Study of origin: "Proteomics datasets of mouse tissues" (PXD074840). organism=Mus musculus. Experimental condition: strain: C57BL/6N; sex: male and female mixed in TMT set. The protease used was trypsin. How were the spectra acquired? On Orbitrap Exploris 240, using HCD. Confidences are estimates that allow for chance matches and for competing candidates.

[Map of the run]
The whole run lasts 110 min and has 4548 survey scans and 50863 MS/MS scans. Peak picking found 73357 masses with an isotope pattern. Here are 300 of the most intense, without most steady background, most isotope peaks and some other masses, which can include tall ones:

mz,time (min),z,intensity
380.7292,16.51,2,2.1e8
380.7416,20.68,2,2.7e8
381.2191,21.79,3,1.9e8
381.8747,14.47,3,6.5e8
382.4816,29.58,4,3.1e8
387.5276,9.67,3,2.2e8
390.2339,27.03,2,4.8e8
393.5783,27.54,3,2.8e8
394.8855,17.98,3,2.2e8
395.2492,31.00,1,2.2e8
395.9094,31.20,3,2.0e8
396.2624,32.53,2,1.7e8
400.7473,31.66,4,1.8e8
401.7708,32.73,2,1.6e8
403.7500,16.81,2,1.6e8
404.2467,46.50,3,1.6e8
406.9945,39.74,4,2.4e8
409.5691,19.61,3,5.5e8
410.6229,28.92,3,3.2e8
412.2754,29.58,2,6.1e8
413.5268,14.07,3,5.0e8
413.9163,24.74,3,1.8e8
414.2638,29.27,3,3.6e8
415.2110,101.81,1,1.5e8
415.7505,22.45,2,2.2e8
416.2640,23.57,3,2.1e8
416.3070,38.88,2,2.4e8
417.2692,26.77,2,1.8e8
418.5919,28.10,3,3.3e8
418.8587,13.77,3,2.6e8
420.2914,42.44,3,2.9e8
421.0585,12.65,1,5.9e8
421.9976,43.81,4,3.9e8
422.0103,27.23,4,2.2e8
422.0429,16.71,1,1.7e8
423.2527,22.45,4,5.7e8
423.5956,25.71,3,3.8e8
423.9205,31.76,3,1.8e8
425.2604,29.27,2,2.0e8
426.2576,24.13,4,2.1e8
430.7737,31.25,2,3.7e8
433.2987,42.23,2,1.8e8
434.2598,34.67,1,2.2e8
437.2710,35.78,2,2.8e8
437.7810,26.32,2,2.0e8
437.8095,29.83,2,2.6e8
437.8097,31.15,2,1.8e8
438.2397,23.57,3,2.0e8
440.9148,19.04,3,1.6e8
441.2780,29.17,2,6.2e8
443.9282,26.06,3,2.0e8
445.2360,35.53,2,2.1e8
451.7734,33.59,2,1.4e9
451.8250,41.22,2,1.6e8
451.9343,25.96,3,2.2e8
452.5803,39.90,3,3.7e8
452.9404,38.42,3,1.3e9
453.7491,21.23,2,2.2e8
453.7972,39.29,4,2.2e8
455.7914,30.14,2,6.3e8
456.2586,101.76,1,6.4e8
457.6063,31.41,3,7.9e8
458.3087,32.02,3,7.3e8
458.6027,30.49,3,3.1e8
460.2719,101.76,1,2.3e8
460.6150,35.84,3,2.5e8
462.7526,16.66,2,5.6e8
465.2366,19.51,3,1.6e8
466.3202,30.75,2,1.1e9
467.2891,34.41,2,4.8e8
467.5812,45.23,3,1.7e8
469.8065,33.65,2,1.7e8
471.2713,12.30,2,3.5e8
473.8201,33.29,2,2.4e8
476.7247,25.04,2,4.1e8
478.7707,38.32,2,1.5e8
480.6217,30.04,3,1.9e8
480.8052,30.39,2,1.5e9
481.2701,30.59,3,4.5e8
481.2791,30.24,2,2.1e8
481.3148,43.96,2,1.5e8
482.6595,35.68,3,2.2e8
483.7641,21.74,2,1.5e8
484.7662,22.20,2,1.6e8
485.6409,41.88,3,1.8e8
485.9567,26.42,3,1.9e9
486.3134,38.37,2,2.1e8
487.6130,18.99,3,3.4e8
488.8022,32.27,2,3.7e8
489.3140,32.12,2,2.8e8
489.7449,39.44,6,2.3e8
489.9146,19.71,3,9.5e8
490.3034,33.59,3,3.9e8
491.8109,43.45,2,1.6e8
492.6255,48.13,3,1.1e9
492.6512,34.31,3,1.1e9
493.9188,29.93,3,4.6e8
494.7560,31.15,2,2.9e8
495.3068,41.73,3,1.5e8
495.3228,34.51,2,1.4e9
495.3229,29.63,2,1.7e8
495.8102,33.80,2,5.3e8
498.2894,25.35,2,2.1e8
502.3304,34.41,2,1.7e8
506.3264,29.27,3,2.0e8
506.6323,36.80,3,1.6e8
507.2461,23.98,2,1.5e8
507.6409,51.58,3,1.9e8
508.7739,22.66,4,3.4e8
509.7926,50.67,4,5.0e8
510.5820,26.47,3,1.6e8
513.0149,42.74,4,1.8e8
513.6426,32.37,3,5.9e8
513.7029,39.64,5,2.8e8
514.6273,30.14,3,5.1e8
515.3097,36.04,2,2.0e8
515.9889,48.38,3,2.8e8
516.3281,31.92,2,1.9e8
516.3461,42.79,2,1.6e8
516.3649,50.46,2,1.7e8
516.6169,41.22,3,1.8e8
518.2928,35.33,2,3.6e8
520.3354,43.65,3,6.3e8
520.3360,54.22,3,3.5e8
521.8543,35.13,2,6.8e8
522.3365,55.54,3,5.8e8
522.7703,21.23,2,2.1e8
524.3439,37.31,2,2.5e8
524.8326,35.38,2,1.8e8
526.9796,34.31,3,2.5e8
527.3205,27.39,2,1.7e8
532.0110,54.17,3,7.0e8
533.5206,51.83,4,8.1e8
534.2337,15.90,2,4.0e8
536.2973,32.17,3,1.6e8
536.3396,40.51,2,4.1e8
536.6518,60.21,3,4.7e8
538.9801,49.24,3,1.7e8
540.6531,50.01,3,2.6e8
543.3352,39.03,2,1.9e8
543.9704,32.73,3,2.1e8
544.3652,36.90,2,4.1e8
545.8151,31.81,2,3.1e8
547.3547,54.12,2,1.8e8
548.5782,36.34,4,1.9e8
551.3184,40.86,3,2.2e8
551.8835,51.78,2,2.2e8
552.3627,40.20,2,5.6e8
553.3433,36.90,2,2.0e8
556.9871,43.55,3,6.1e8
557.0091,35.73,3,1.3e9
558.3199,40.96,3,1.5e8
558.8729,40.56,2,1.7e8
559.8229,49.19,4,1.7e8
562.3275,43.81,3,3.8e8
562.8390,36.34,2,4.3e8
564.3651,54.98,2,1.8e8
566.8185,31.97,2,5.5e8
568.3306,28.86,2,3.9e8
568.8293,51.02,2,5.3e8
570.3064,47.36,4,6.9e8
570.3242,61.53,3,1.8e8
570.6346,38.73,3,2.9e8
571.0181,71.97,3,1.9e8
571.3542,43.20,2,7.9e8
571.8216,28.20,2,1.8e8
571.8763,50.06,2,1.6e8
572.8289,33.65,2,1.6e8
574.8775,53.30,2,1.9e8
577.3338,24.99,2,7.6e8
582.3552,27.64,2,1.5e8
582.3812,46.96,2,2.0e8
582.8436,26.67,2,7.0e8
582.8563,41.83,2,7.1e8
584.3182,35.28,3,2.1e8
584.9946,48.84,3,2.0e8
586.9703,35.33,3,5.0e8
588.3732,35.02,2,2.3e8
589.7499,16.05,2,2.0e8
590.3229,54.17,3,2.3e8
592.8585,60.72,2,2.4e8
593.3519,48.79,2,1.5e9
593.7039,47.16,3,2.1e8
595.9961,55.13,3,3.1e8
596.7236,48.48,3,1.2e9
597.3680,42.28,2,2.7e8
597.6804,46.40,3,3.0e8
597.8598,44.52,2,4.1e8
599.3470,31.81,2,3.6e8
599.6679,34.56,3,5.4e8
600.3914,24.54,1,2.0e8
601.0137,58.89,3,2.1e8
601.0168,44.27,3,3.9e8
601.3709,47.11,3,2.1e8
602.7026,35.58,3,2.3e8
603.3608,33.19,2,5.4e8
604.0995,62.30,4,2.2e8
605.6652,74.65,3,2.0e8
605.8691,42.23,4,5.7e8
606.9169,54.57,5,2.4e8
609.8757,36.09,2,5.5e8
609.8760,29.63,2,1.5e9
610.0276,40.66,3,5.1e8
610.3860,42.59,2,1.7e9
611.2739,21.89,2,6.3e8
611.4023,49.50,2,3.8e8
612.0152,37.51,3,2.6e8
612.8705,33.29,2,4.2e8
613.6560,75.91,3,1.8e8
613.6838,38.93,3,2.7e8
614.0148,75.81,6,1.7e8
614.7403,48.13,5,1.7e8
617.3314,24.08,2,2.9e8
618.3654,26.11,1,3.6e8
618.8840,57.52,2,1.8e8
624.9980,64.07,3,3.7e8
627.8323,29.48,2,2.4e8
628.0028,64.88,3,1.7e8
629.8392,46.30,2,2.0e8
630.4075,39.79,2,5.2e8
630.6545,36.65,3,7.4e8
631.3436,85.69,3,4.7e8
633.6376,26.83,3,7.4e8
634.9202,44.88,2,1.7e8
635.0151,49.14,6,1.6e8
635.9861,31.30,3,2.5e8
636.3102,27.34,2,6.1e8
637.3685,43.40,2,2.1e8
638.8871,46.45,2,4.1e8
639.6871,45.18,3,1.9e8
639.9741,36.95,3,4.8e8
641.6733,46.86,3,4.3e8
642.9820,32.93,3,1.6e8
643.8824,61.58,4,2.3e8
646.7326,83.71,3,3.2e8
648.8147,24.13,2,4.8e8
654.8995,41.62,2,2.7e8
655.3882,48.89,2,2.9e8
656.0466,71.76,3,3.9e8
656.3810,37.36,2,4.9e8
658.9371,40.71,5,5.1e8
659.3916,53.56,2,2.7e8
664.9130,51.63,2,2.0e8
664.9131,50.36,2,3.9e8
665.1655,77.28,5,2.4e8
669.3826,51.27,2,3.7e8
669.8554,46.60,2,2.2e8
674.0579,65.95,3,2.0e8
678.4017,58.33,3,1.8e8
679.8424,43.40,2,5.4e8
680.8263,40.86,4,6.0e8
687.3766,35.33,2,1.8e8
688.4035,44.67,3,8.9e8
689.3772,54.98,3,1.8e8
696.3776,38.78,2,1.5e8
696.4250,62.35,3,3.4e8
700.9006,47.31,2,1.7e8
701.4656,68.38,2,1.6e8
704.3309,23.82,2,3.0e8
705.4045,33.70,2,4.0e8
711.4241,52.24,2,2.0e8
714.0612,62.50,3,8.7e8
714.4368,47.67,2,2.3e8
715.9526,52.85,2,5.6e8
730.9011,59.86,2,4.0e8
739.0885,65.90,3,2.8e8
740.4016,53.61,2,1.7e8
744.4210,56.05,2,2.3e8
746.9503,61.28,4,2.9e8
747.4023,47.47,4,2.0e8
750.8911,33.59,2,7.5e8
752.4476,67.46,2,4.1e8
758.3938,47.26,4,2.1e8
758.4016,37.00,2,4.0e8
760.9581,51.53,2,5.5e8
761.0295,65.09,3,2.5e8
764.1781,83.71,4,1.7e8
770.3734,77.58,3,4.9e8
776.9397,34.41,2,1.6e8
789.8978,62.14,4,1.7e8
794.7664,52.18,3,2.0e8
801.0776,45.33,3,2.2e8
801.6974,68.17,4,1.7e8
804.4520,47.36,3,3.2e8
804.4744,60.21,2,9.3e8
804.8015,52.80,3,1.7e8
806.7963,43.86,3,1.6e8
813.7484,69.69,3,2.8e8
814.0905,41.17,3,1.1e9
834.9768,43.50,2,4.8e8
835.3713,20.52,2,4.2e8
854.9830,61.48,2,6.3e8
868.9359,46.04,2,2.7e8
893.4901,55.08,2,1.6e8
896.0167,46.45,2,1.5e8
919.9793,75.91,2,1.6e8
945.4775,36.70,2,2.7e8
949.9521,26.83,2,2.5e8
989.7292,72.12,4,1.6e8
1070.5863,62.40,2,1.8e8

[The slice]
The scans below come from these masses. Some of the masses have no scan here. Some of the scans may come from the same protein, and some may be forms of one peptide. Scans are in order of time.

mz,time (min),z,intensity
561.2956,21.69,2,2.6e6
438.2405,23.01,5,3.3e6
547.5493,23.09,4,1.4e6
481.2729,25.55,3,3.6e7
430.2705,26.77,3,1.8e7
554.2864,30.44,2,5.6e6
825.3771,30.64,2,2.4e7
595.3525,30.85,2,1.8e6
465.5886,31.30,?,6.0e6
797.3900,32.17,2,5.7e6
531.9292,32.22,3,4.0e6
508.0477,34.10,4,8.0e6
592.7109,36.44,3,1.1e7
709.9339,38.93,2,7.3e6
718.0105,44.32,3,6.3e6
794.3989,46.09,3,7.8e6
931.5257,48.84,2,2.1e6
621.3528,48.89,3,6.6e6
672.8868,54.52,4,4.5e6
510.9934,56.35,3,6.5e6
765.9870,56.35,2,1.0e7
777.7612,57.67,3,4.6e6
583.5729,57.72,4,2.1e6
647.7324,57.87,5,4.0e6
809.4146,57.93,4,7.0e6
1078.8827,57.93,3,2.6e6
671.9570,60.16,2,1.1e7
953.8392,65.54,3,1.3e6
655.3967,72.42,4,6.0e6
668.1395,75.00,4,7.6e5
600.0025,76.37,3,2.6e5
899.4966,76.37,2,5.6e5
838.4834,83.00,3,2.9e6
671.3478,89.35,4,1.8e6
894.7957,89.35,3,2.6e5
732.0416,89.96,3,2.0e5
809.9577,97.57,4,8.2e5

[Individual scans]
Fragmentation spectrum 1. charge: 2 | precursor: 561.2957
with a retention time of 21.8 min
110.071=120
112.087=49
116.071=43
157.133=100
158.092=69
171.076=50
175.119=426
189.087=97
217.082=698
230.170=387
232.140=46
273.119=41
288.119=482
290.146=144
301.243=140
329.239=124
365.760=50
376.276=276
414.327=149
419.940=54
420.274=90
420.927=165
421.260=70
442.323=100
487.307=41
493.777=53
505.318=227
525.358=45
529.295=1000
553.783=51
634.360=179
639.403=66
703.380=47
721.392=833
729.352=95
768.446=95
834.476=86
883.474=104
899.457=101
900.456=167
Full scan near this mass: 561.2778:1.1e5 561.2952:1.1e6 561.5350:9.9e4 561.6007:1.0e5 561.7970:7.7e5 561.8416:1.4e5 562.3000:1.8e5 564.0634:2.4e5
Best candidate: [+229.1629]-VIM[+15.9949]NEDR
Match confidence: confident
Fragment assignments: imm R-NH3 (112.087), y1-NH3 (158.092), y1 (175.119), cleaved tag (230.170), y2-NH3 (273.119), y2 (290.146), a1 (301.243), b1 (329.239), a2 (414.327), b2 (442.323), b3-CH4SO (525.358), parent-CH4SO++ (529.295), b4-CH4SO (639.403), y6-CH4SO (729.352), b5-CH4SO (768.446), b6-CH4SO (883.474)

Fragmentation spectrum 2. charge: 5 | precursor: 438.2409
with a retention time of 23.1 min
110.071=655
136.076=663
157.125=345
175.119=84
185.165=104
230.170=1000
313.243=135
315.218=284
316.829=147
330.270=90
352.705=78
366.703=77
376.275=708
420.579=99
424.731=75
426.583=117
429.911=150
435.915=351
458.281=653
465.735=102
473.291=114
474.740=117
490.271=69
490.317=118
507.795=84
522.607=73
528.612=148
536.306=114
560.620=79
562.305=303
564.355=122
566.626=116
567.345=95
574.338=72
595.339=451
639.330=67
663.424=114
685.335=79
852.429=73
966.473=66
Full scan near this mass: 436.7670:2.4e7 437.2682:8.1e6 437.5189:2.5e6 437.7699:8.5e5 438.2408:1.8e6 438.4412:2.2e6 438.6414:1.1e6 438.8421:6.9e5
Best candidate: [+229.1629]-IDHHTDK[+229.1629]YDNNK[+229.1629]
Match confidence: confident
Fragment assignments: imm H (110.071), imm Y (136.076), cleaved tag (230.170), b6+++ (316.829), b4++ (366.703), y1 (376.275), b7+++ (435.915), b2 (458.281), b6-H2O++ (465.735), y2-NH3 (473.291), b6++ (474.740), b8+++ (490.271), y2 (490.317), b9+++ (528.612), b10+++ (566.626), a3 (567.345), internal-TDK[+229.1629] (574.338), b3 (595.339)

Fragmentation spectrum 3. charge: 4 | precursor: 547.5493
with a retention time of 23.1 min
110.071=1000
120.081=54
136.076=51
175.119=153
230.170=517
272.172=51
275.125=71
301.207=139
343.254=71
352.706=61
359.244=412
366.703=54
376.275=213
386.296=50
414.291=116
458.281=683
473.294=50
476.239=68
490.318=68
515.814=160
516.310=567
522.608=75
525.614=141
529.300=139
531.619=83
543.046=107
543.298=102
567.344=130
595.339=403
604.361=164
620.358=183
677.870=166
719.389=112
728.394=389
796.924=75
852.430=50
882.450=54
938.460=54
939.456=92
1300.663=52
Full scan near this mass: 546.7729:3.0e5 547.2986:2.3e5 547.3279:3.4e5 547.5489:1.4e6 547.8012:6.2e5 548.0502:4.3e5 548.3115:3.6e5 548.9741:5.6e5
The same neutral mass as scan 2, at another charge and at about the same time. Shared peaks include scan 2's b2, b3, b4++, y1 and y2.
Best candidate: [+229.1629]-IDHHTDK[+229.1629]YDNNK[+229.1629]
Match confidence: confident
Fragment assignments: imm H (110.071), imm Y (136.076), cleaved tag (230.170), internal-HH (275.125), b1 (343.254), y1-NH3 (359.244), b4++ (366.703), y1 (376.275), b2 (458.281), y2-NH3 (473.294), y2 (490.318), y9+++ (531.619), parent-H2O++++ (543.046), parent-NH3++++ (543.298), a3 (567.344), b3 (595.339), y3 (604.361), y6++ (620.358), y7++ (677.870), y4 (719.389), y8++ (728.394), y9++ (796.924), y5 (882.450)

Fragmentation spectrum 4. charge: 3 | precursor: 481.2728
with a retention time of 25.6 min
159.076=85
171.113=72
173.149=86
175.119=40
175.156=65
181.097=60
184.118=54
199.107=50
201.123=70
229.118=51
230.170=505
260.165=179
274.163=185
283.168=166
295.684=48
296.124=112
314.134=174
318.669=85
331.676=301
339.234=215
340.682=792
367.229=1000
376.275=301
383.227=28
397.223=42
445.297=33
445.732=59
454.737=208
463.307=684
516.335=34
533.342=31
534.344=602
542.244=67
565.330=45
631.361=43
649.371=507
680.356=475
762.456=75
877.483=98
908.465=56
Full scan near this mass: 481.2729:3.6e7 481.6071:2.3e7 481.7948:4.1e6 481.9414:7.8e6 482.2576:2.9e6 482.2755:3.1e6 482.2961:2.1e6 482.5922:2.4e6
Best candidate: [+229.1629]-HPTDLDASK[+229.1629]
Match confidence: confident
Fragment assignments: internal-AS (159.076), internal-PT-CO (171.113), internal-PT-H2O (181.097), b1++ (184.118), internal-PT (199.107), internal-DL-CO (201.123), internal-DL (229.118), cleaved tag (230.170), b3-H2O++ (274.163), b3++ (283.168), internal-PTD-H2O (296.124), internal-PTD (314.134), b4-H2O++ (331.676), a1 (339.234), b4++ (340.682), b1 (367.229), y1 (376.275), b5++ (397.223), y2-H2O (445.297), b6-H2O++ (445.732), b6++ (454.737), y2 (463.307), y3-H2O (516.335), y3 (534.344), internal-PTDLD (542.244), b3 (565.330), y4-H2O (631.361), y4 (649.371), b4 (680.356), y5 (762.456), y6 (877.483), b6 (908.465)

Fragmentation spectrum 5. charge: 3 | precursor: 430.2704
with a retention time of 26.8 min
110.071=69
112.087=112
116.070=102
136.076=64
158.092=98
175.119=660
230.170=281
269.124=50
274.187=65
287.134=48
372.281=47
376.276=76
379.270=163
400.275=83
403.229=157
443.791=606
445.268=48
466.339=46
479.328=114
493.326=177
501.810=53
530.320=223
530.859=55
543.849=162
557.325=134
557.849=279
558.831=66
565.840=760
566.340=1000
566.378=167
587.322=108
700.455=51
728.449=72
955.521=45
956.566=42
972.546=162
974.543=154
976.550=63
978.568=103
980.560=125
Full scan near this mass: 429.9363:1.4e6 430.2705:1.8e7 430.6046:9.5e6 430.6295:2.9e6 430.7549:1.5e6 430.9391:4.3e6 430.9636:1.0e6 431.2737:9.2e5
Best candidate: [+229.1629]-GLK[+229.1629]EVER
Match confidence: confident
Fragment assignments: imm R-NH3 (112.087), y1-NH3 (158.092), y1 (175.119), cleaved tag (230.170), y2-NH3 (287.134), a2 (372.281), b3++ (379.270), b2 (400.275), y3 (403.229), b4++ (443.791), y5++ (445.268), b5++ (493.326), y6++ (501.810), b6++ (557.849)

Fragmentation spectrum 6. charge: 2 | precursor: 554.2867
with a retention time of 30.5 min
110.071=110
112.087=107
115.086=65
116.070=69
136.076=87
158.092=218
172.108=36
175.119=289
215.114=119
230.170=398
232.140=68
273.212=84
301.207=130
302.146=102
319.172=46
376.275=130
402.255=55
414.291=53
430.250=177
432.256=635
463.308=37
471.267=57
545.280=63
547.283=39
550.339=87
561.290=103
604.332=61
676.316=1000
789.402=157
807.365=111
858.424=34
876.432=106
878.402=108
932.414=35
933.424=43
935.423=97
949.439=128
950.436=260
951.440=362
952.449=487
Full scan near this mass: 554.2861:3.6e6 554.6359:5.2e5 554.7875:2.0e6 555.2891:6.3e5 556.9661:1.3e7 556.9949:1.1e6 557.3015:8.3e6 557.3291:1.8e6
Best candidate: [+229.1629]-AEMDLSGR
Match confidence: confident
Fragment assignments: imm R-NH3 (112.087), y1-NH3 (158.092), y1 (175.119), y2-NH3 (215.114), cleaved tag (230.170), y2 (232.140), a1 (273.212), b1 (301.207), y3-NH3 (302.146), y3 (319.172), a2 (402.255), b2 (430.250), y4 (432.256), parent-H2O++ (545.280), y5 (547.283), b3 (561.290), b4 (676.316), b5 (789.402), y7 (807.365), b6-H2O (858.424), b6 (876.432)

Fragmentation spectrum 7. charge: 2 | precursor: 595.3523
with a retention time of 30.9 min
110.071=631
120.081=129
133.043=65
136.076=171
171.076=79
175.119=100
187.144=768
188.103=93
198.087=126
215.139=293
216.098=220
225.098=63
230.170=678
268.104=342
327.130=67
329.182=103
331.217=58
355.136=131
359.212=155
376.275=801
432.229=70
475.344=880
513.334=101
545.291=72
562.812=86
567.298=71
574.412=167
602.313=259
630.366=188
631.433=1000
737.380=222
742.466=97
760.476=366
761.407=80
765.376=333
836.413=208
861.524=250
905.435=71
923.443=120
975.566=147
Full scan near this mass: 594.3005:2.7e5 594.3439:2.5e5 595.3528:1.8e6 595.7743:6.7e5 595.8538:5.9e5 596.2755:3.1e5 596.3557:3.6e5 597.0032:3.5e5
Best candidate: TLNTEGVVK[+229.1629]
Match confidence: confident
Fragment assignments: a2 (187.144), internal-NT-CO (188.103), internal-NT-H2O (198.087), b2 (215.139), internal-NT (216.098), cleaved tag (230.170), b3 (329.182), y1 (376.275), y2 (475.344), y3 (574.412), y4 (631.433), y5-H2O (742.466), y5 (760.476), y6 (861.524), y7 (975.566)

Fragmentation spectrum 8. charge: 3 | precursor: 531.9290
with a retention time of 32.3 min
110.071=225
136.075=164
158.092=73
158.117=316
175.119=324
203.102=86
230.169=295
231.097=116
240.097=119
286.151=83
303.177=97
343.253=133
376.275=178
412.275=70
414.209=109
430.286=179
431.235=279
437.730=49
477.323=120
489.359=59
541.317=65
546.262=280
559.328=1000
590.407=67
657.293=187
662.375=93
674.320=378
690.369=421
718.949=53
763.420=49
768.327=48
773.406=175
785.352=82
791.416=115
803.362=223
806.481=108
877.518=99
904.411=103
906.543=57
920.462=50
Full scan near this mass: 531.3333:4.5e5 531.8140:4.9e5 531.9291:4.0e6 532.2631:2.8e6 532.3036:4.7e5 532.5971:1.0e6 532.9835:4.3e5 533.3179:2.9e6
Best candidate: [+229.1629]-LSEMTEQDQQR
Match confidence: confident
Fragment assignments: y1-NH3 (158.092), y1 (175.119), internal-TE-CO (203.102), cleaved tag (230.169), internal-TE (231.097), y2-NH3 (286.151), y2 (303.177), b1 (343.253), b2-H2O (412.275), y3-NH3 (414.209), b2 (430.286), y3 (431.235), b3-H2O (541.317), y4 (546.262), b3 (559.328), y5-NH3 (657.293), a4 (662.375), y5 (674.320), b4 (690.369), a5 (763.420), b5-H2O (773.406), y6-H2O (785.352), b5 (791.416), y6 (803.362), y7 (904.411), b6 (920.462)

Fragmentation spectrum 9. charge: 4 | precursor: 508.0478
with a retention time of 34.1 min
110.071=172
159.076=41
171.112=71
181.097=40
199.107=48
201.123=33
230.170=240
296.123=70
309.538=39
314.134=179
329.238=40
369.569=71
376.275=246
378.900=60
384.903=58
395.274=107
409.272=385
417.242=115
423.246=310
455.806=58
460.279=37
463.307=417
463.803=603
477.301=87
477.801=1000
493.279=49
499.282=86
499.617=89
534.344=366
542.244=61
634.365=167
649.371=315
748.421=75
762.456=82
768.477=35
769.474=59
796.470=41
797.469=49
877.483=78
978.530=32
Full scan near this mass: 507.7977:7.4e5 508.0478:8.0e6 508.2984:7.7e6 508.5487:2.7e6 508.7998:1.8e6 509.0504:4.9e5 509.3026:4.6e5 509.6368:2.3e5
Compared with scan 4, the neutral mass is about 587.37 Da heavier. Recurring here: that scan's y1, y2, y3, y4, y5 and y6. Shifted by that mass, divided by the ion's charge: scan 4's b1++ to 477.801 (b4++ here), b4++ to 634.365 (b7++ here), b6++ to 748.421 (b9++ here).
Best candidate: [+229.1629]-VMK[+229.1629]HPTDLDASK[+229.1629]
Match confidence: confident
Fragment assignments: imm H (110.071), internal-AS (159.076), internal-PT-CO (171.112), internal-PT-H2O (181.097), internal-PT (199.107), cleaved tag (230.170), internal-PTD-H2O (296.123), internal-PTD (314.134), b1 (329.238), y1 (376.275), b6+++ (384.903), b3++ (409.272), b7+++ (423.246), b2 (460.279), y2 (463.307), b4++ (477.801), b9+++ (499.282), b9+++ isotope (499.617), y3 (534.344), internal-PTDLD (542.244), b7++ (634.365), y4 (649.371), b9++ (748.421), y5 (762.456), y6 (877.483), y7 (978.530)

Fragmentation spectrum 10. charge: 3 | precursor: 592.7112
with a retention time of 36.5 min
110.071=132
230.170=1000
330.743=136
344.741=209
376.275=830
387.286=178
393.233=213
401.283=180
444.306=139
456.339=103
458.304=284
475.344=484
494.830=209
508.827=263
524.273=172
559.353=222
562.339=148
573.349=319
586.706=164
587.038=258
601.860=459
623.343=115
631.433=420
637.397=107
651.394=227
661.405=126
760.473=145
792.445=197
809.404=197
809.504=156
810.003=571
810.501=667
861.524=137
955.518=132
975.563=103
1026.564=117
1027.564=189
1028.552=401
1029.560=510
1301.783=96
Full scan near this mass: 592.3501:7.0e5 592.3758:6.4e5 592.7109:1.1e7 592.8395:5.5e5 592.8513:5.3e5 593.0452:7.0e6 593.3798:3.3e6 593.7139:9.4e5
Compared with scan 7, this peptide measures about 586.42 Da heavier. Shared peaks include that scan's y1, y2, y4, y5, y6 and y7.
Best candidate: [+229.1629]-K[+229.1629]TLNTEGVVK[+229.1629]
Match confidence: confident
Fragment assignments: cleaved tag (230.170), b2++ (344.741), y1 (376.275), b3++ (401.283), b4++ (458.304), y2 (475.344), b5++ (508.827), b6++ (573.349), parent-H2O+++ (586.706), parent-NH3+++ (587.038), b7++ (601.860), y4 (631.433), b8++ (651.394), y5 (760.473), y6 (861.524), y7 (975.563), b8 (1301.783)

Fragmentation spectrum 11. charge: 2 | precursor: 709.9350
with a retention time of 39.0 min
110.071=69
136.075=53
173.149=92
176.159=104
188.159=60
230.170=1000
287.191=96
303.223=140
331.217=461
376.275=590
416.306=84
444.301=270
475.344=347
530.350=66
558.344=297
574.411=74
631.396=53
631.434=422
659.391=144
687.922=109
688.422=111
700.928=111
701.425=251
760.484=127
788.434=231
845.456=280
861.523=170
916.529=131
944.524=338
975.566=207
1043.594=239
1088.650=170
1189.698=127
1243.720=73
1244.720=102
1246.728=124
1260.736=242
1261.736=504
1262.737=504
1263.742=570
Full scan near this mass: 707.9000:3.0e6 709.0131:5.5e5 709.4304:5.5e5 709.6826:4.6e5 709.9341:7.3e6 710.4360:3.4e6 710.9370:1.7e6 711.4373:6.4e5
Against scan 7, this peptide measures about 229.17 Da heavier. Shared peaks include scan 7's y1, y2, y3, y4, y6 and y7. Shifted by that mass: that scan's b2 to 444.301, b3 to 558.344.
Best candidate: [+229.1629]-TLNTEGVVK[+229.1629]
Match confidence: confident
Fragment assignments: cleaved tag (230.170), a1 (303.223), b1 (331.217), y1 (376.275), a2 (416.306), b2 (444.301), y2 (475.344), a3 (530.350), b3 (558.344), y3 (574.411), a4 (631.396), y4 (631.434), b4 (659.391), parent-H2O++ (700.928), parent-NH3++ (701.425), b5 (788.434), b6 (845.456), y6 (861.523), a7 (916.529), b7 (944.524), y7 (975.566), b8 (1043.594), y8 (1088.650)

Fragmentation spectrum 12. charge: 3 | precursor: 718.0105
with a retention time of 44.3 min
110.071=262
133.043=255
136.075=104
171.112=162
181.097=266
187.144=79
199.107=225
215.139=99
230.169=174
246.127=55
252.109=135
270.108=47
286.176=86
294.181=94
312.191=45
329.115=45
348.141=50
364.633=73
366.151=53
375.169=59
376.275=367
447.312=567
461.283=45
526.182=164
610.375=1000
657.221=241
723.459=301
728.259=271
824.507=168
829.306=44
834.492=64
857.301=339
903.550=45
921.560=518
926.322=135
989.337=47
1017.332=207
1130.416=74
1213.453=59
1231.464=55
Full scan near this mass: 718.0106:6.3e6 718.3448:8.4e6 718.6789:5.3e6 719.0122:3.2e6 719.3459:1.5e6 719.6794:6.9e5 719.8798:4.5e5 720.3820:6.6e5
Best candidate: HNNC[+57.0215]MAEC[+57.0215]LTPTIYAK[+229.1629]
Match confidence: confident
Fragment assignments: imm H (110.071), imm C(cam) (133.043), imm Y (136.075), internal-TP-CO (171.112), internal-TP-H2O (181.097), internal-LT-CO (187.144), internal-TP (199.107), internal-LT (215.139), cleaved tag (230.169), b2 (252.109), internal-LTP-H2O (294.181), internal-LTP (312.191), b5++ (329.115), b3-H2O (348.141), b6++ (364.633), b3 (366.151), internal-C[+57.0215]LT (375.169), y1 (376.275), y2 (447.312), y6++ (461.283), b4 (526.182), y3 (610.375), b5 (657.221), y4 (723.459), b6 (728.259), y5 (824.507), a7 (829.306), b7 (857.301), y6-H2O (903.550), y6 (921.560), a8 (989.337), b8 (1017.332), b9 (1130.416), b10-H2O (1213.453), b10 (1231.464)

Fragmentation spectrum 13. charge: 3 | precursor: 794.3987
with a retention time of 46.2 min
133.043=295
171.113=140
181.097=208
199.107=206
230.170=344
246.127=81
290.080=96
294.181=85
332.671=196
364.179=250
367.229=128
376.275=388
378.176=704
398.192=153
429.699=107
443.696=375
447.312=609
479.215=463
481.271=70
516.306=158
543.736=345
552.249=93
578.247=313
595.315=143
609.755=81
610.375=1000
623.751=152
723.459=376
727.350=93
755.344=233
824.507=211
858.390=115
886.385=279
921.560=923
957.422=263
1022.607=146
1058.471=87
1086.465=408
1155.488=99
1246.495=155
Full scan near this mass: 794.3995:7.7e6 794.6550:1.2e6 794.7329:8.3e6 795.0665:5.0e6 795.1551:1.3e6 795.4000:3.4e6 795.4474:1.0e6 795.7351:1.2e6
Against scan 12, this peptide measures about 229.16 Da heavier. The peaks in common include that scan's y1, y2, y3, y4, y5 and y6. Shifted by that mass, divided by the ion's charge: scan 12's b2 to 481.271, b3 to 595.315, b4 to 755.344, b5 to 886.385, b5++ to 443.696.
Best candidate: [+229.1629]-HNNC[+57.0215]MAEC[+57.0215]LTPTIYAK[+229.1629]
Match confidence: confident
Fragment assignments: imm C(cam) (133.043), internal-TP-CO (171.113), internal-TP-H2O (181.097), internal-TP (199.107), cleaved tag (230.170), internal-EC[+57.0215] (290.080), b1 (367.229), y1 (376.275), b4++ (378.176), b5++ (443.696), y2 (447.312), b6++ (479.215), b2 (481.271), b7++ (543.736), b3 (595.315), y3 (610.375), b8++ (623.751), y4 (723.459), a4 (727.350), b4 (755.344), y5 (824.507), a5 (858.390), b5 (886.385), y6 (921.560), b6 (957.422), y7 (1022.607), a7 (1058.471), b7 (1086.465), b8 (1246.495)

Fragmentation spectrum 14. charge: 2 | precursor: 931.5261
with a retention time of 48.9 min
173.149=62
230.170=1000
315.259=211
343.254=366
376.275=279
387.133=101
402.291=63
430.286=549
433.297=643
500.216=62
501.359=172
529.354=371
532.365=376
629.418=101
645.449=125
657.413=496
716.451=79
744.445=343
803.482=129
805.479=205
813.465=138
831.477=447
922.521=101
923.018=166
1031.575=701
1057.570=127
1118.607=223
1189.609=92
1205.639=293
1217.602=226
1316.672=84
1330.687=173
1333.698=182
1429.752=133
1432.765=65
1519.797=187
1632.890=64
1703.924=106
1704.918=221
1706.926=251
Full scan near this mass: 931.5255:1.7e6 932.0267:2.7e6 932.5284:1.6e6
Best candidate: [+229.1629]-LSVQSSPEC[+57.0215]IVGK[+229.1629]
Match confidence: confident
Fragment assignments: cleaved tag (230.170), a1 (315.259), b1 (343.254), y1 (376.275), internal-PEC[+57.0215] (387.133), a2 (402.291), b2 (430.286), y2 (433.297), internal-PEC[+57.0215]I (500.216), a3 (501.359), b3 (529.354), y3 (532.365), a4 (629.418), y4 (645.449), b4 (657.413), a5 (716.451), b5 (744.445), a6 (803.482), y5 (805.479), b6-H2O (813.465), b6 (831.477), parent-H2O++ (922.521), parent-NH3++ (923.018), y7 (1031.575), b8 (1057.570), y8 (1118.607), a9 (1189.609), y9 (1205.639), b9 (1217.602), y10-NH3 (1316.672), b10 (1330.687), y10 (1333.698), b11 (1429.752), y11 (1432.765), y12 (1519.797)

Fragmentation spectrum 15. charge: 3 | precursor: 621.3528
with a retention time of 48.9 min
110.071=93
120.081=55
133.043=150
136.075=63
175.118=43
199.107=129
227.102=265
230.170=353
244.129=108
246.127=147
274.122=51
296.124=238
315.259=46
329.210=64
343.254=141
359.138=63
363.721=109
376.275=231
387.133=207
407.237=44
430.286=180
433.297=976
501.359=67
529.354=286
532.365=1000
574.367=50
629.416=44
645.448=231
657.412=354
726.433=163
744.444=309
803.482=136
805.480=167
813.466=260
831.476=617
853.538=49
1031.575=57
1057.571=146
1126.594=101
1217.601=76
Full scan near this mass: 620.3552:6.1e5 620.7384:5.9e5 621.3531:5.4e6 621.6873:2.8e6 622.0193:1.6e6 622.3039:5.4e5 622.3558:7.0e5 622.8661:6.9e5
The same neutral mass as scan 14, in a different charge state and at about the same time. Shared peaks include that scan's b8, b9, y1, y2, y3, y4, y5 and y7.
Best candidate: [+229.1629]-LSVQSSPEC[+57.0215]IVGK[+229.1629]
Match confidence: confident
Fragment assignments: imm C(cam) (133.043), internal-PE-CO (199.107), internal-PE (227.102), cleaved tag (230.170), internal-C[+57.0215]I-CO (246.127), internal-C[+57.0215]I (274.122), a1 (315.259), b1 (343.254), y1 (376.275), internal-PEC[+57.0215] (387.133), b2 (430.286), y2 (433.297), a3 (501.359), b3 (529.354), y3 (532.365), a4 (629.416), y4 (645.448), b4 (657.412), b5-H2O (726.433), b5 (744.444), a6 (803.482), y5 (805.480), b6-H2O (813.466), b6 (831.476), y7 (1031.575), b8 (1057.571), b9 (1217.601)

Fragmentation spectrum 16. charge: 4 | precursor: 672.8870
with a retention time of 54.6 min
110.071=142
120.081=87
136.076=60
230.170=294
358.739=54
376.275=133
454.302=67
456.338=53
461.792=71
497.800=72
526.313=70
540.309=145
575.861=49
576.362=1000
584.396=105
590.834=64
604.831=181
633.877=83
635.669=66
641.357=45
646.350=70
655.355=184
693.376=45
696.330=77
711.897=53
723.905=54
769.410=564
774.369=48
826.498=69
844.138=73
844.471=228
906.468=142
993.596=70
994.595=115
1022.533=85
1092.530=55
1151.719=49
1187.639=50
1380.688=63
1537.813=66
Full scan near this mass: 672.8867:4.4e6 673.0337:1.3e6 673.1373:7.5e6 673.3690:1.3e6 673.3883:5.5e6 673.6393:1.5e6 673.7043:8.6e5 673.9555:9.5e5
Best candidate: [+229.1629]-K[+229.1629]ESFEETLDPFSSK[+229.1629]K[+229.1629]
Match confidence: confident
Fragment assignments: imm F (120.081), cleaved tag (230.170), b2++ (358.739), y1 (376.275), y4++ (454.302), b5++ (540.309), y6++ (576.362), b6++ (604.831), y7++ (633.877), b7-H2O++ (646.350), b7++ (655.355), b8++ (711.897), b9++ (769.410), y6 (1151.719), b9 (1537.813)

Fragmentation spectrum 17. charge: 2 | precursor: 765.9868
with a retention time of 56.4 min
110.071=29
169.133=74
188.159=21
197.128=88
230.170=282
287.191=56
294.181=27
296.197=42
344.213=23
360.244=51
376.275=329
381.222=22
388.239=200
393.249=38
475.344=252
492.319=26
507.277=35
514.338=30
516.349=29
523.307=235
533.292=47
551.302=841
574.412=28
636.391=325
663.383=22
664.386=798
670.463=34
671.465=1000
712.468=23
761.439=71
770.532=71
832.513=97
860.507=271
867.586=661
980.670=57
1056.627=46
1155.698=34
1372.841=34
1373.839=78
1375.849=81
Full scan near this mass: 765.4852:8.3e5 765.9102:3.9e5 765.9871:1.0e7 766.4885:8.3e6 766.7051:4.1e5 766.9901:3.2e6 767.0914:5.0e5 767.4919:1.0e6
Best candidate: [+229.1629]-GTYIPVPVVK[+229.1629]
Match confidence: confident
Fragment assignments: internal-PV-CO (169.133), internal-PV (197.128), cleaved tag (230.170), b1 (287.191), internal-PVP (294.181), internal-VPV (296.197), a2 (360.244), y1 (376.275), b2 (388.239), internal-PVPV (393.249), y2 (475.344), internal-PVPVV (492.319), a3 (523.307), b3-H2O (533.292), b3 (551.302), y3 (574.412), a4 (636.391), b4 (664.386), y4 (671.465), b5 (761.439), y5 (770.532), a6 (832.513), b6 (860.507), y6 (867.586), y7 (980.670), b8 (1056.627), b9 (1155.698)

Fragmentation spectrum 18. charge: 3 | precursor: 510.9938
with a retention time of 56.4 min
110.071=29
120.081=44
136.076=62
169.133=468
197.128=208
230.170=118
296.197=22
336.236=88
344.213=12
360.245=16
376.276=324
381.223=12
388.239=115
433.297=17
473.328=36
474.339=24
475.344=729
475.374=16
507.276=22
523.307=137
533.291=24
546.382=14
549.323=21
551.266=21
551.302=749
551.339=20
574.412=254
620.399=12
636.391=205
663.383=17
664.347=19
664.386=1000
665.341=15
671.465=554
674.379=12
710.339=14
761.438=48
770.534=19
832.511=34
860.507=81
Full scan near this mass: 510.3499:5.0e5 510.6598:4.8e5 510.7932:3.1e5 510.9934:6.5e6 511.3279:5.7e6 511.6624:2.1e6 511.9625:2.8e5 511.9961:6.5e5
Same neutral mass as scan 17, in a different charge state and at about the same time. Recurring here: that scan's b4, b5, b6, y1, y2, y3, y4 and y5.
Best candidate: [+229.1629]-GTYIPVPVVK[+229.1629]
Match confidence: confident
Fragment assignments: imm Y (136.076), internal-PV-CO (169.133), internal-PV (197.128), cleaved tag (230.170), internal-VPV (296.197), y4++ (336.236), a2 (360.245), y1 (376.276), b2 (388.239), y2 (475.344), a3 (523.307), b3-H2O (533.291), b3 (551.302), y3 (574.412), a4 (636.391), b4 (664.386), y4 (671.465), b5 (761.438), y5 (770.534), a6 (832.511), b6 (860.507)

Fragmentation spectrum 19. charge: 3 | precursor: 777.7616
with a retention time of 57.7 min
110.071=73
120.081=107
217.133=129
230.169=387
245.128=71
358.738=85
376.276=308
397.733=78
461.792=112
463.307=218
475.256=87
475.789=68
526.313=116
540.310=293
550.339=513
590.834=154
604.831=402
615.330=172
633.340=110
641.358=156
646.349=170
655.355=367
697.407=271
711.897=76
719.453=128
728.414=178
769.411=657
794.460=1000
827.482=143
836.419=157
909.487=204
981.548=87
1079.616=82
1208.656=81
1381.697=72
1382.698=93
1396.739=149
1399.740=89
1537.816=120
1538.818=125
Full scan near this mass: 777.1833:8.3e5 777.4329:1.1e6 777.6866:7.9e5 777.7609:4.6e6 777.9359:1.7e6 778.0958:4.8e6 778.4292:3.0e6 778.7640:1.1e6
Compared with scan 16, the neutral mass is about 357.26 Da lighter. The peaks in common include scan 16's b2++, b5++, b6++, b7++, b8++, b9, b9++ and y1. Moved by the same mass, divided by the ion's charge: that scan's y6 to 794.460 (y5 here), y6++ to 397.733 (y5++ here).
Best candidate: [+229.1629]-K[+229.1629]ESFEETLDPFSSK[+229.1629]
Match confidence: confident
Fragment assignments: imm F (120.081), internal-PF-CO (217.133), cleaved tag (230.169), internal-PF (245.128), b2++ (358.738), y1 (376.276), y5++ (397.733), y2 (463.307), b4++ (475.789), b5++ (540.310), y3 (550.339), b6++ (604.831), b7-H2O++ (646.349), b7++ (655.355), y4 (697.407), b8++ (711.897), b9++ (769.411), y5 (794.460), y6 (909.487), b5 (1079.616), b6 (1208.656), y10 (1381.697), y10 isotope (1382.698), b9 (1537.816), b9 isotope (1538.818)

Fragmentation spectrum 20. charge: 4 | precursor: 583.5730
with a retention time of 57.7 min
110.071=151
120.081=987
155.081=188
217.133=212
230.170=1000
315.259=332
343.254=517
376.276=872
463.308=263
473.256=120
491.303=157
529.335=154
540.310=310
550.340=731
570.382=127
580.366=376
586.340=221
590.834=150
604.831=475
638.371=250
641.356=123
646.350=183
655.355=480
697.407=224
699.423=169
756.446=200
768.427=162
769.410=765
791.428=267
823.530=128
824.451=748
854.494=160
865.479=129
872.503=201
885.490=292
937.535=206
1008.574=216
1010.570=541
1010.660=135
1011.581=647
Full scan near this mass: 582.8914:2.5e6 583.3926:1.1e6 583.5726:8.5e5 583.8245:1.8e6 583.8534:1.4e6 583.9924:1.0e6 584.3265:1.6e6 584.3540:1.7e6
Same neutral mass as scan 19, at another charge and at about the same time. Shared peaks include scan 19's b5++, b6++, b7++, b9++, y1, y2, y3 and y4.
Best candidate: [+229.1629]-K[+229.1629]ESFEETLDPFSSK[+229.1629]
Match confidence: confident
Fragment assignments: imm F (120.081), cleaved tag (230.170), y1 (376.276), y2 (463.308), b5++ (540.310), y3 (550.340), b6++ (604.831), b7-H2O++ (646.350), b7++ (655.355), y4 (697.407), b9++ (769.410)

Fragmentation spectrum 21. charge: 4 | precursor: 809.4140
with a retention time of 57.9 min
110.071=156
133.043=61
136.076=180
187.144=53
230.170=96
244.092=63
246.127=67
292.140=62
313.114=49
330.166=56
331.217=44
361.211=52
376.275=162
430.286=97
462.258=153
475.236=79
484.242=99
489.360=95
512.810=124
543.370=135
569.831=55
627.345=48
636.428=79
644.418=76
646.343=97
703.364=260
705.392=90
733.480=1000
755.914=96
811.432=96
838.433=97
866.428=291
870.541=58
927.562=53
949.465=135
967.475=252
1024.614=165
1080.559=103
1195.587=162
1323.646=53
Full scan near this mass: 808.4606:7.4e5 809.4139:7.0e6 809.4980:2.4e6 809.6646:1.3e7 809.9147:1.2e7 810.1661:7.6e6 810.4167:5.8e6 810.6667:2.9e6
Best candidate: [+229.1629]-MTPSGYTLDQC[+57.0215]IQTGVDNPGHPFIK[+229.1629]
Match confidence: confident
Fragment assignments: imm H (110.071), imm C(cam) (133.043), imm Y (136.076), cleaved tag (230.170), internal-DQ (244.092), internal-PGH (292.140), internal-TLD (330.166), b1 (361.211), y1 (376.275), b2 (462.258), y2 (489.360), y7++ (512.810), y8++ (569.831), y9++ (627.345), y3 (636.428), b4 (646.343), b5 (703.364), y11++ (705.392), y4 (733.480), y12++ (755.914), y13-NH3++ (811.432), a6 (838.433), b6 (866.428), y5 (870.541), y6 (927.562), b7-H2O (949.465), b7 (967.475), y7 (1024.614), b8 (1080.559), b9 (1195.587), b10 (1323.646)

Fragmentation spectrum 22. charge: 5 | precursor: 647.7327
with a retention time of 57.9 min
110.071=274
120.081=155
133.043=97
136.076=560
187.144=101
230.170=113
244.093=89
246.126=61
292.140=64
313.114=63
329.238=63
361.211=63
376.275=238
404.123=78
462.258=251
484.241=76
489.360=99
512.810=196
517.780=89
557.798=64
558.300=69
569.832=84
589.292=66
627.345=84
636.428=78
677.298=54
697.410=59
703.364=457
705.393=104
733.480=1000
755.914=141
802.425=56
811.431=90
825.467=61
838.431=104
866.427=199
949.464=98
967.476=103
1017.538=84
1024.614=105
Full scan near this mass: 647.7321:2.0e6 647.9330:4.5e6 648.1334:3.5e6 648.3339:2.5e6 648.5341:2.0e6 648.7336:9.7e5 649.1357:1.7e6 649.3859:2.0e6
Same neutral mass as scan 21, in a different charge state and at about the same time. Recurring here: scan 21's y3, y4, y7, y7++, y8++, y9++, y11++ and y12++.
Best candidate: [+229.1629]-MTPSGYTLDQC[+57.0215]IQTGVDNPGHPFIK[+229.1629]
Match confidence: confident
Fragment assignments: imm H (110.071), imm F (120.081), imm C(cam) (133.043), imm Y (136.076), cleaved tag (230.170), internal-DQ (244.093), internal-PGH (292.140), b1 (361.211), y1 (376.275), internal-DQC[+57.0215] (404.123), b2 (462.258), y2 (489.360), y7++ (512.810), y8++ (569.832), y9++ (627.345), y3 (636.428), b5 (703.364), y11++ (705.393), y4 (733.480), y12++ (755.914), y13-NH3++ (811.431), a6 (838.431), b6 (866.427), b7-H2O (949.464), b7 (967.476), y7 (1024.614)

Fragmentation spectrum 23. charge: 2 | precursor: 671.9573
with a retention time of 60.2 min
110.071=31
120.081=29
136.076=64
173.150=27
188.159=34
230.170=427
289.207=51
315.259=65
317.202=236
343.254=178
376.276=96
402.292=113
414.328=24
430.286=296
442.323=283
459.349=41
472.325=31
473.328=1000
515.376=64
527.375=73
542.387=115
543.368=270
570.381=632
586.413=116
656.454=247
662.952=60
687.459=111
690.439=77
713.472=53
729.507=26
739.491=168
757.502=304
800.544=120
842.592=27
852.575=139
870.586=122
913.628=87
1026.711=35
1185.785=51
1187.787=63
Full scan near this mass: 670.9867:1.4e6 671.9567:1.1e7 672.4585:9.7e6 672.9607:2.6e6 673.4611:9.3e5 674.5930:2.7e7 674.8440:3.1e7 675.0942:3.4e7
Best candidate: [+229.1629]-SIILTIPK[+229.1629]
Match confidence: confident
Fragment assignments: cleaved tag (230.170), a1 (289.207), b1 (317.202), y1 (376.276), a2 (402.292), b2 (430.286), y2 (473.328), a3 (515.376), b3 (543.368), y3 (586.413), b4 (656.454), parent-H2O++ (662.952), y4 (687.459), a5 (729.507), b5-H2O (739.491), b5 (757.502), y5 (800.544), a6 (842.592), b6-H2O (852.575), b6 (870.586), y6 (913.628), y7 (1026.711)

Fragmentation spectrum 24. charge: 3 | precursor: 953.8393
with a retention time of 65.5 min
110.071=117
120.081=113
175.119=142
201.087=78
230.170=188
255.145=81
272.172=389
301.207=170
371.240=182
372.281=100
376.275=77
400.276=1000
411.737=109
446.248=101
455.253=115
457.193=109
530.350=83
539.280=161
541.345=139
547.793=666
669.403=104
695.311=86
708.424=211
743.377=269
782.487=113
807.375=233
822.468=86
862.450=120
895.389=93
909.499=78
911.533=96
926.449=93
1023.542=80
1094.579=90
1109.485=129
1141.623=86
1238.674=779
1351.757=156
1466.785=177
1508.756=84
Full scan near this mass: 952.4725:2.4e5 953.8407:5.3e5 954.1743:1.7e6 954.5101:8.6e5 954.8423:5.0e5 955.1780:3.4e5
Best candidate: [+229.1629]-AVPPNNSNAAEVDLPTEELQGLVPR
Match confidence: confident
Fragment assignments: y1 (175.119), internal-AE (201.087), cleaved tag (230.170), y2-NH3 (255.145), y2 (272.172), b1 (301.207), y3 (371.240), a2 (372.281), b2 (400.276), internal-PTEE (457.193), y5 (541.345), y6 (669.403), b5 (708.424), y7 (782.487), b6 (822.468), b7 (909.499), y8 (911.533), b8 (1023.542), b9 (1094.579), y10 (1141.623), y11 (1238.674), y12 (1351.757), y13 (1466.785), b13 (1508.756)

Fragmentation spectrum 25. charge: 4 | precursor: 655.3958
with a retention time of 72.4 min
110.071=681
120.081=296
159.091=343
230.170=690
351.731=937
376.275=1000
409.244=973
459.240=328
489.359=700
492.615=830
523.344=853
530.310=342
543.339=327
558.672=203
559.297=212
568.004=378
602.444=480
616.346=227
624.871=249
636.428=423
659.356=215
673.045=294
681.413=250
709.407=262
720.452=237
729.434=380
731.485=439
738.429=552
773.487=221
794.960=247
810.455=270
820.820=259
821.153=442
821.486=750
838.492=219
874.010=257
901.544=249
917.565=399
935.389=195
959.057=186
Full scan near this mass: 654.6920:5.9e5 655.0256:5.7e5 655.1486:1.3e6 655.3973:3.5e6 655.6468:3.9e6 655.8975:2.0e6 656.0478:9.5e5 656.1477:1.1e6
Best candidate: [+229.1629]-GVNLK[+229.1629]DYLNVTAVHLFK[+229.1629]
Match confidence: confident
Fragment assignments: imm H (110.071), imm F (120.081), cleaved tag (230.170), y1 (376.275), y2 (523.344), b6++ (543.339), b7++ (624.871), y3 (636.428), b8++ (681.413), b9-H2O++ (729.434), b9++ (738.429), y4 (773.487), b11++ (838.492), b12++ (874.010)

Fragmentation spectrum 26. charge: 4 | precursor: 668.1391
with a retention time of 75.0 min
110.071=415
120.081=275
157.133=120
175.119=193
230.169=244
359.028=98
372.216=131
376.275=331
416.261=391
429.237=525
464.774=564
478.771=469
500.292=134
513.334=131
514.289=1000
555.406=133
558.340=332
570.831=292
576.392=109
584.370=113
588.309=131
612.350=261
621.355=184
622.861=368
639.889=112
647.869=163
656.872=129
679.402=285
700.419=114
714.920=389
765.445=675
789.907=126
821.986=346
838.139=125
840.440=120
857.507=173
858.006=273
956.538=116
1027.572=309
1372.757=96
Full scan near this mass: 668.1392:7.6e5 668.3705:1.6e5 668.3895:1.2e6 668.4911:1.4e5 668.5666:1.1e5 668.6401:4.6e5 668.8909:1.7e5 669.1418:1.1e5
Best candidate: [+229.1629]-REVENVAITALEGLK[+229.1629]GDLAGR
Match confidence: confident
Fragment assignments: y1 (175.119), cleaved tag (230.169), b4++ (372.216), y4 (416.261), b5++ (429.237), y7-NH3++ (464.774), b6++ (478.771), b7++ (514.289), y9++ (558.340), b8++ (570.831), y6 (588.309), b9-H2O++ (612.350), b9++ (621.355), y10++ (622.861), b10-H2O++ (647.869), b10++ (656.872), y11++ (679.402), y12++ (714.920), y13++ (765.445), y14++ (821.986), b5-NH3 (840.440), y15++ (857.507), y15++ isotope (858.006), b6 (956.538), b7 (1027.572)

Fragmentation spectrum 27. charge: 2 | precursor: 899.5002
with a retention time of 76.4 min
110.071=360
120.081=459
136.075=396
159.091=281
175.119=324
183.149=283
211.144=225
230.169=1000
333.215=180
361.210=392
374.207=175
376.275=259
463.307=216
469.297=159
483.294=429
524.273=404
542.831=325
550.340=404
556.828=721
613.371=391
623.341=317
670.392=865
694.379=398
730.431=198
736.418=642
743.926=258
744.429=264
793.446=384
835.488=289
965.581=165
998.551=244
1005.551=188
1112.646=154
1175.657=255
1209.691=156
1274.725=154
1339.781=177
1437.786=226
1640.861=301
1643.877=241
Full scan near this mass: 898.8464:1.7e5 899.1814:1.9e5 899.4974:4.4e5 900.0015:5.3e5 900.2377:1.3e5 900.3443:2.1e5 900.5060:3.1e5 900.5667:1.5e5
Best candidate: [+229.1629]-MYVAVWTPYGILR
Match confidence: confident
Fragment assignments: imm Y (136.075), imm W (159.091), y1 (175.119), cleaved tag (230.169), a1 (333.215), b1 (361.210), b2 (524.273), b3 (623.341), b4 (694.379), b5 (793.446), y8 (1005.551), y10 (1175.657), y11 (1274.725), y12 (1437.786)

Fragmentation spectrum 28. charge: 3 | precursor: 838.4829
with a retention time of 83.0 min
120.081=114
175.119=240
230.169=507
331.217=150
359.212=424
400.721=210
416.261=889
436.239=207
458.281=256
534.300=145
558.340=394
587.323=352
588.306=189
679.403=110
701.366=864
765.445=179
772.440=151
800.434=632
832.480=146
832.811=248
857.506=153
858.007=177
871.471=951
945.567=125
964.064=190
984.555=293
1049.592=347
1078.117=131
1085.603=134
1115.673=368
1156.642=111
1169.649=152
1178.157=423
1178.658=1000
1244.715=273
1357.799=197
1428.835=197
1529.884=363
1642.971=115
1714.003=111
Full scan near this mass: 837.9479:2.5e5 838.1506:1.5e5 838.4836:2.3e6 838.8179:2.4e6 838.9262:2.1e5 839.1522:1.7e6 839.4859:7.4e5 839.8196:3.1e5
Compared with scan 26, the neutral mass is about 156.10 Da lighter. Shared peaks include scan 26's y1, y4, y6, y9++, y11++, y13++ and y15++. Moved by the same mass: that scan's b6 to 800.434 (b5 here), b7 to 871.471 (b6 here).
Best candidate: [+229.1629]-EVENVAITALEGLK[+229.1629]GDLAGR
Match confidence: confident
Fragment assignments: y1 (175.119), cleaved tag (230.169), a1 (331.217), b1 (359.212), y4 (416.261), b2 (458.281), y9++ (558.340), b3 (587.323), y6 (588.306), y11++ (679.403), b4 (701.366), y13++ (765.445), a5 (772.440), b5 (800.434), parent-H2O+++ (832.480), parent-NH3+++ (832.811), y15++ (857.506), y15++ isotope (858.007), b6 (871.471), y7 (945.567), y17++ (964.064), b7 (984.555), b16++ (1049.592), y19++ (1078.117), b8 (1085.603), y9 (1115.673), b9 (1156.642), y10 (1244.715), y11 (1357.799), y12 (1428.835), y13 (1529.884), y14 (1642.971), y15 (1714.003)

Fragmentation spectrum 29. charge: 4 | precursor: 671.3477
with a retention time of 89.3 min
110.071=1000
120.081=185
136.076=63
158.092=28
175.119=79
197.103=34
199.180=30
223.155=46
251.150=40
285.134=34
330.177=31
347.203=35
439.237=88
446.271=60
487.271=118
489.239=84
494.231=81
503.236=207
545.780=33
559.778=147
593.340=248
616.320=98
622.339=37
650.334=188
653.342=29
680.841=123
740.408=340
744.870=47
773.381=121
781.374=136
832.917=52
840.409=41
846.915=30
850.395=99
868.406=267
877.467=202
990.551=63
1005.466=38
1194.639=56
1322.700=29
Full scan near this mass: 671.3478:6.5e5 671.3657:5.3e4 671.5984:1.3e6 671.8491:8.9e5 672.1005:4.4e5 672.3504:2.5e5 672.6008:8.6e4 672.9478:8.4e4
Best candidate: [+229.1629]-AGEYMSHLLEQGFLHFFVTAR
Match confidence: confident
Fragment assignments: imm H (110.071), imm F (120.081), imm Y (136.076), y1-NH3 (158.092), y1 (175.119), internal-HL-CO (223.155), internal-HL (251.150), internal-HF (285.134), y3-NH3 (330.177), y3 (347.203), y7++ (439.237), y4 (446.271), b3 (487.271), b7-H2O++ (494.231), b7++ (503.236), b8++ (559.778), y5 (593.340), b9++ (616.320), a4 (622.339), b4 (650.334), y11-NH3++ (653.342), b10++ (680.841), y6 (740.408), b11++ (744.870), b12++ (773.381), b5 (781.374), a6 (840.409), b13++ (846.915), b6-H2O (850.395), b6 (868.406), y7 (877.467), y8 (990.551), b7 (1005.466), y10 (1194.639), y11 (1322.700)

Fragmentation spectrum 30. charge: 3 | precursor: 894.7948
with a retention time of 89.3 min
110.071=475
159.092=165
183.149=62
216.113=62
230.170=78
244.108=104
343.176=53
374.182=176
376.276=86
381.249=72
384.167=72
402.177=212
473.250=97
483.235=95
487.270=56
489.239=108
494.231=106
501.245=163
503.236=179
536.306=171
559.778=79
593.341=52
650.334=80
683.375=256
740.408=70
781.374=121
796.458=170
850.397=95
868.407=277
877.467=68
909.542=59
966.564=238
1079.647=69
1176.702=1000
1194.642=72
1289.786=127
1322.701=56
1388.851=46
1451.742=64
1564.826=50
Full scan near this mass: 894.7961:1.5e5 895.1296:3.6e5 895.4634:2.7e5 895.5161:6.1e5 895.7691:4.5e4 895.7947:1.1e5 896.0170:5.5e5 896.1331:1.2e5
Same neutral mass as scan 29, at another charge and at about the same time. Recurring here: scan 29's b6, b7++, b8++, y5, y6, y7, y10 and y11.
Best candidate: [+229.1629]-AGEYMSHLLEQGFLHFFVTAR
Match confidence: confident
Fragment assignments: imm H (110.071), cleaved tag (230.170), b3 (487.270), b7-H2O++ (494.231), b7++ (503.236), b8++ (559.778), y5 (593.341), b4 (650.334), y6 (740.408), b5 (781.374), b6-H2O (850.397), b6 (868.407), y7 (877.467), y10 (1194.642), y11 (1322.701), y12 (1451.742), y13 (1564.826)

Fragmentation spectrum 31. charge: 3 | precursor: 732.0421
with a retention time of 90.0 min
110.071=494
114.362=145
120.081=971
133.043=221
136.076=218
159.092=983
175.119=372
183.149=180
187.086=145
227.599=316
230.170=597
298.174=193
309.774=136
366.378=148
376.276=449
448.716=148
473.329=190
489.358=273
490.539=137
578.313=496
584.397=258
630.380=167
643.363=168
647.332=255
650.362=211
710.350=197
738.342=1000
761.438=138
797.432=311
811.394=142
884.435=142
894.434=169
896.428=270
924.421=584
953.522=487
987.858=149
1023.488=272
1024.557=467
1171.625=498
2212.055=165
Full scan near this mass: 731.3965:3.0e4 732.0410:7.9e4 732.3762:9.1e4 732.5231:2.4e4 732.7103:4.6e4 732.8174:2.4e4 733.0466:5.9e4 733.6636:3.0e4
Best candidate: [+229.1629]-YGQC[+57.0215]WVFAGVFNTFLR
Match confidence: confident
Fragment assignments: imm F (120.081), imm C(cam) (133.043), imm Y (136.076), imm W (159.092), y1 (175.119), cleaved tag (230.170), b3 (578.313), y5 (650.362), a4 (710.350), b4 (738.342), y6 (797.432), a5 (896.428), b5 (924.421), y8 (953.522), b6 (1023.488), y9 (1024.557), y10 (1171.625)

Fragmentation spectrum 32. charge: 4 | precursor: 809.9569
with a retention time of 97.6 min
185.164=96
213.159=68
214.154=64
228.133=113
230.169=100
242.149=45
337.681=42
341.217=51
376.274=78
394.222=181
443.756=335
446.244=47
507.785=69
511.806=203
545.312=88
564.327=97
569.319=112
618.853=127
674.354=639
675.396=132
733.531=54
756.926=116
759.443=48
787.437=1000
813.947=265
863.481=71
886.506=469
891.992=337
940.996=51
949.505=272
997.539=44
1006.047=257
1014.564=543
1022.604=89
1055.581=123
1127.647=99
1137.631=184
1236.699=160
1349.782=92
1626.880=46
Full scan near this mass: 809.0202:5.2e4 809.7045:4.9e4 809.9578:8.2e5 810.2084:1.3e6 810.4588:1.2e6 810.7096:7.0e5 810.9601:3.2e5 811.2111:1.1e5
Best candidate: [+229.1629]-SEVELVQIVIDGVNYLVDC[+57.0215]EK[+229.1629]K[+229.1629]
Match confidence: confident
Fragment assignments: internal-LV-CO (185.164), internal-LV (213.159), internal-QI-CO (214.154), internal-VQ (228.133), cleaved tag (230.169), internal-QI (242.149), internal-LVQ (341.217), y1 (376.274), b2 (446.244), y4++ (511.806), b3 (545.312), y5++ (569.319), y6++ (618.853), b4 (674.354), y7++ (675.396), y2 (733.531), y8++ (756.926), a5 (759.443), b5 (787.437), y9++ (813.947), y10++ (863.481), b6 (886.506), y11++ (891.992), y12-NH3++ (940.996), y12++ (949.505), b7-NH3 (997.539), y13++ (1006.047), b7 (1014.564), y4 (1022.604), y14++ (1055.581), b8 (1127.647), y5 (1137.631), y6 (1236.699), y7 (1349.782), y9 (1626.880)

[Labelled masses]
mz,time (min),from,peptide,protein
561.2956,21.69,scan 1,[+229.1629]-VIM[+15.9949]NEDR,F13a1
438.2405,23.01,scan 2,[+229.1629]-IDHHTDK[+229.1629]YDNNK[+229.1629],F13a1
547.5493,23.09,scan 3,[+229.1629]-IDHHTDK[+229.1629]YDNNK[+229.1629],F13a1
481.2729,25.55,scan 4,[+229.1629]-HPTDLDASK[+229.1629],Ckmt2
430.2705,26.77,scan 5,[+229.1629]-GLK[+229.1629]EVER,Ckmt2
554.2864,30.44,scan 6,[+229.1629]-AEMDLSGR,F13a1
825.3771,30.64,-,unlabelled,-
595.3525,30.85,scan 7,TLNTEGVVK[+229.1629],F13a1
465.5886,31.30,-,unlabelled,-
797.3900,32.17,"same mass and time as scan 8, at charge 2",[+229.1629]-LSEMTEQDQQR,Ckmt2
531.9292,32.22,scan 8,[+229.1629]-LSEMTEQDQQR,Ckmt2
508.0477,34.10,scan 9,[+229.1629]-VMK[+229.1629]HPTDLDASK[+229.1629],Ckmt2
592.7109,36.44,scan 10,[+229.1629]-K[+229.1629]TLNTEGVVK[+229.1629],F13a1
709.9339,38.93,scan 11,[+229.1629]-TLNTEGVVK[+229.1629],F13a1
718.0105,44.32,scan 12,HNNC[+57.0215]MAEC[+57.0215]LTPTIYAK[+229.1629],Ckmt2
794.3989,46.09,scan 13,[+229.1629]-HNNC[+57.0215]MAEC[+57.0215]LTPTIYAK[+229.1629],Ckmt2
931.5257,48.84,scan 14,[+229.1629]-LSVQSSPEC[+57.0215]IVGK[+229.1629],F13a1
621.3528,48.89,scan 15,[+229.1629]-LSVQSSPEC[+57.0215]IVGK[+229.1629],F13a1
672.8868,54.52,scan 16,[+229.1629]-K[+229.1629]ESFEETLDPFSSK[+229.1629]K[+229.1629],F13a1
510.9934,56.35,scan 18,[+229.1629]-GTYIPVPVVK[+229.1629],F13a1
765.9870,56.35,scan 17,[+229.1629]-GTYIPVPVVK[+229.1629],F13a1
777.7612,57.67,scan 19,[+229.1629]-K[+229.1629]ESFEETLDPFSSK[+229.1629],F13a1
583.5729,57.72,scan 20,[+229.1629]-K[+229.1629]ESFEETLDPFSSK[+229.1629],F13a1
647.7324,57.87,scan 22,[+229.1629]-MTPSGYTLDQC[+57.0215]IQTGVDNPGHPFIK[+229.1629],Ckmt2
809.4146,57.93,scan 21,[+229.1629]-MTPSGYTLDQC[+57.0215]IQTGVDNPGHPFIK[+229.1629],Ckmt2
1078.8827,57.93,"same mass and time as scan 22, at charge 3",[+229.1629]-MTPSGYTLDQC[+57.0215]IQTGVDNPGHPFIK[+229.1629],Ckmt2
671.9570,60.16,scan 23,[+229.1629]-SIILTIPK[+229.1629],F13a1
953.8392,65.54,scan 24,[+229.1629]-AVPPNNSNAAEVDLPTEELQGLVPR,F13a1
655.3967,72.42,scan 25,[+229.1629]-GVNLK[+229.1629]DYLNVTAVHLFK[+229.1629],F13a1
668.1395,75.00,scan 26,[+229.1629]-REVENVAITALEGLK[+229.1629]GDLAGR,Ckmt2
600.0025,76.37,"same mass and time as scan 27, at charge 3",[+229.1629]-MYVAVWTPYGILR,F13a1
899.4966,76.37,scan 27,[+229.1629]-MYVAVWTPYGILR,F13a1
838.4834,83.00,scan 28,[+229.1629]-EVENVAITALEGLK[+229.1629]GDLAGR,Ckmt2
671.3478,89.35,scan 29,[+229.1629]-AGEYMSHLLEQGFLHFFVTAR,F13a1
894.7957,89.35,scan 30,[+229.1629]-AGEYMSHLLEQGFLHFFVTAR,F13a1
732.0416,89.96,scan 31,[+229.1629]-YGQC[+57.0215]WVFAGVFNTFLR,F13a1
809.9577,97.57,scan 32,[+229.1629]-SEVELVQIVIDGVNYLVDC[+57.0215]EK[+229.1629]K[+229.1629],Ckmt2

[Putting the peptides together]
- Scans 1, 2, 3, 6, 7, 10, 11, 14, 15, 16, 17, 18, 19, 20, 23, 24, 25, 27, 29, 30 and 31: 15 peptides of Coagulation factor XIII A chain (F13a1, Q8BH61). These scans cover residues 14-55, 63-74, 115-124, 135-141, 145-157, 160-172, 246-253, 312-327, 505-514, 571-585, 592-612 and 625-632 of its 732 residues.
- Scans 4, 5, 8, 9, 12, 13, 21, 22, 26, 28 and 32: 9 peptides of Creatine kinase S-type, mitochondrial (Ckmt2, Q6P8J7). These scans cover residues 60-75, 80-104, 138-149, 186-206, 210-220, 290-296 and 379-400 of its 419 residues.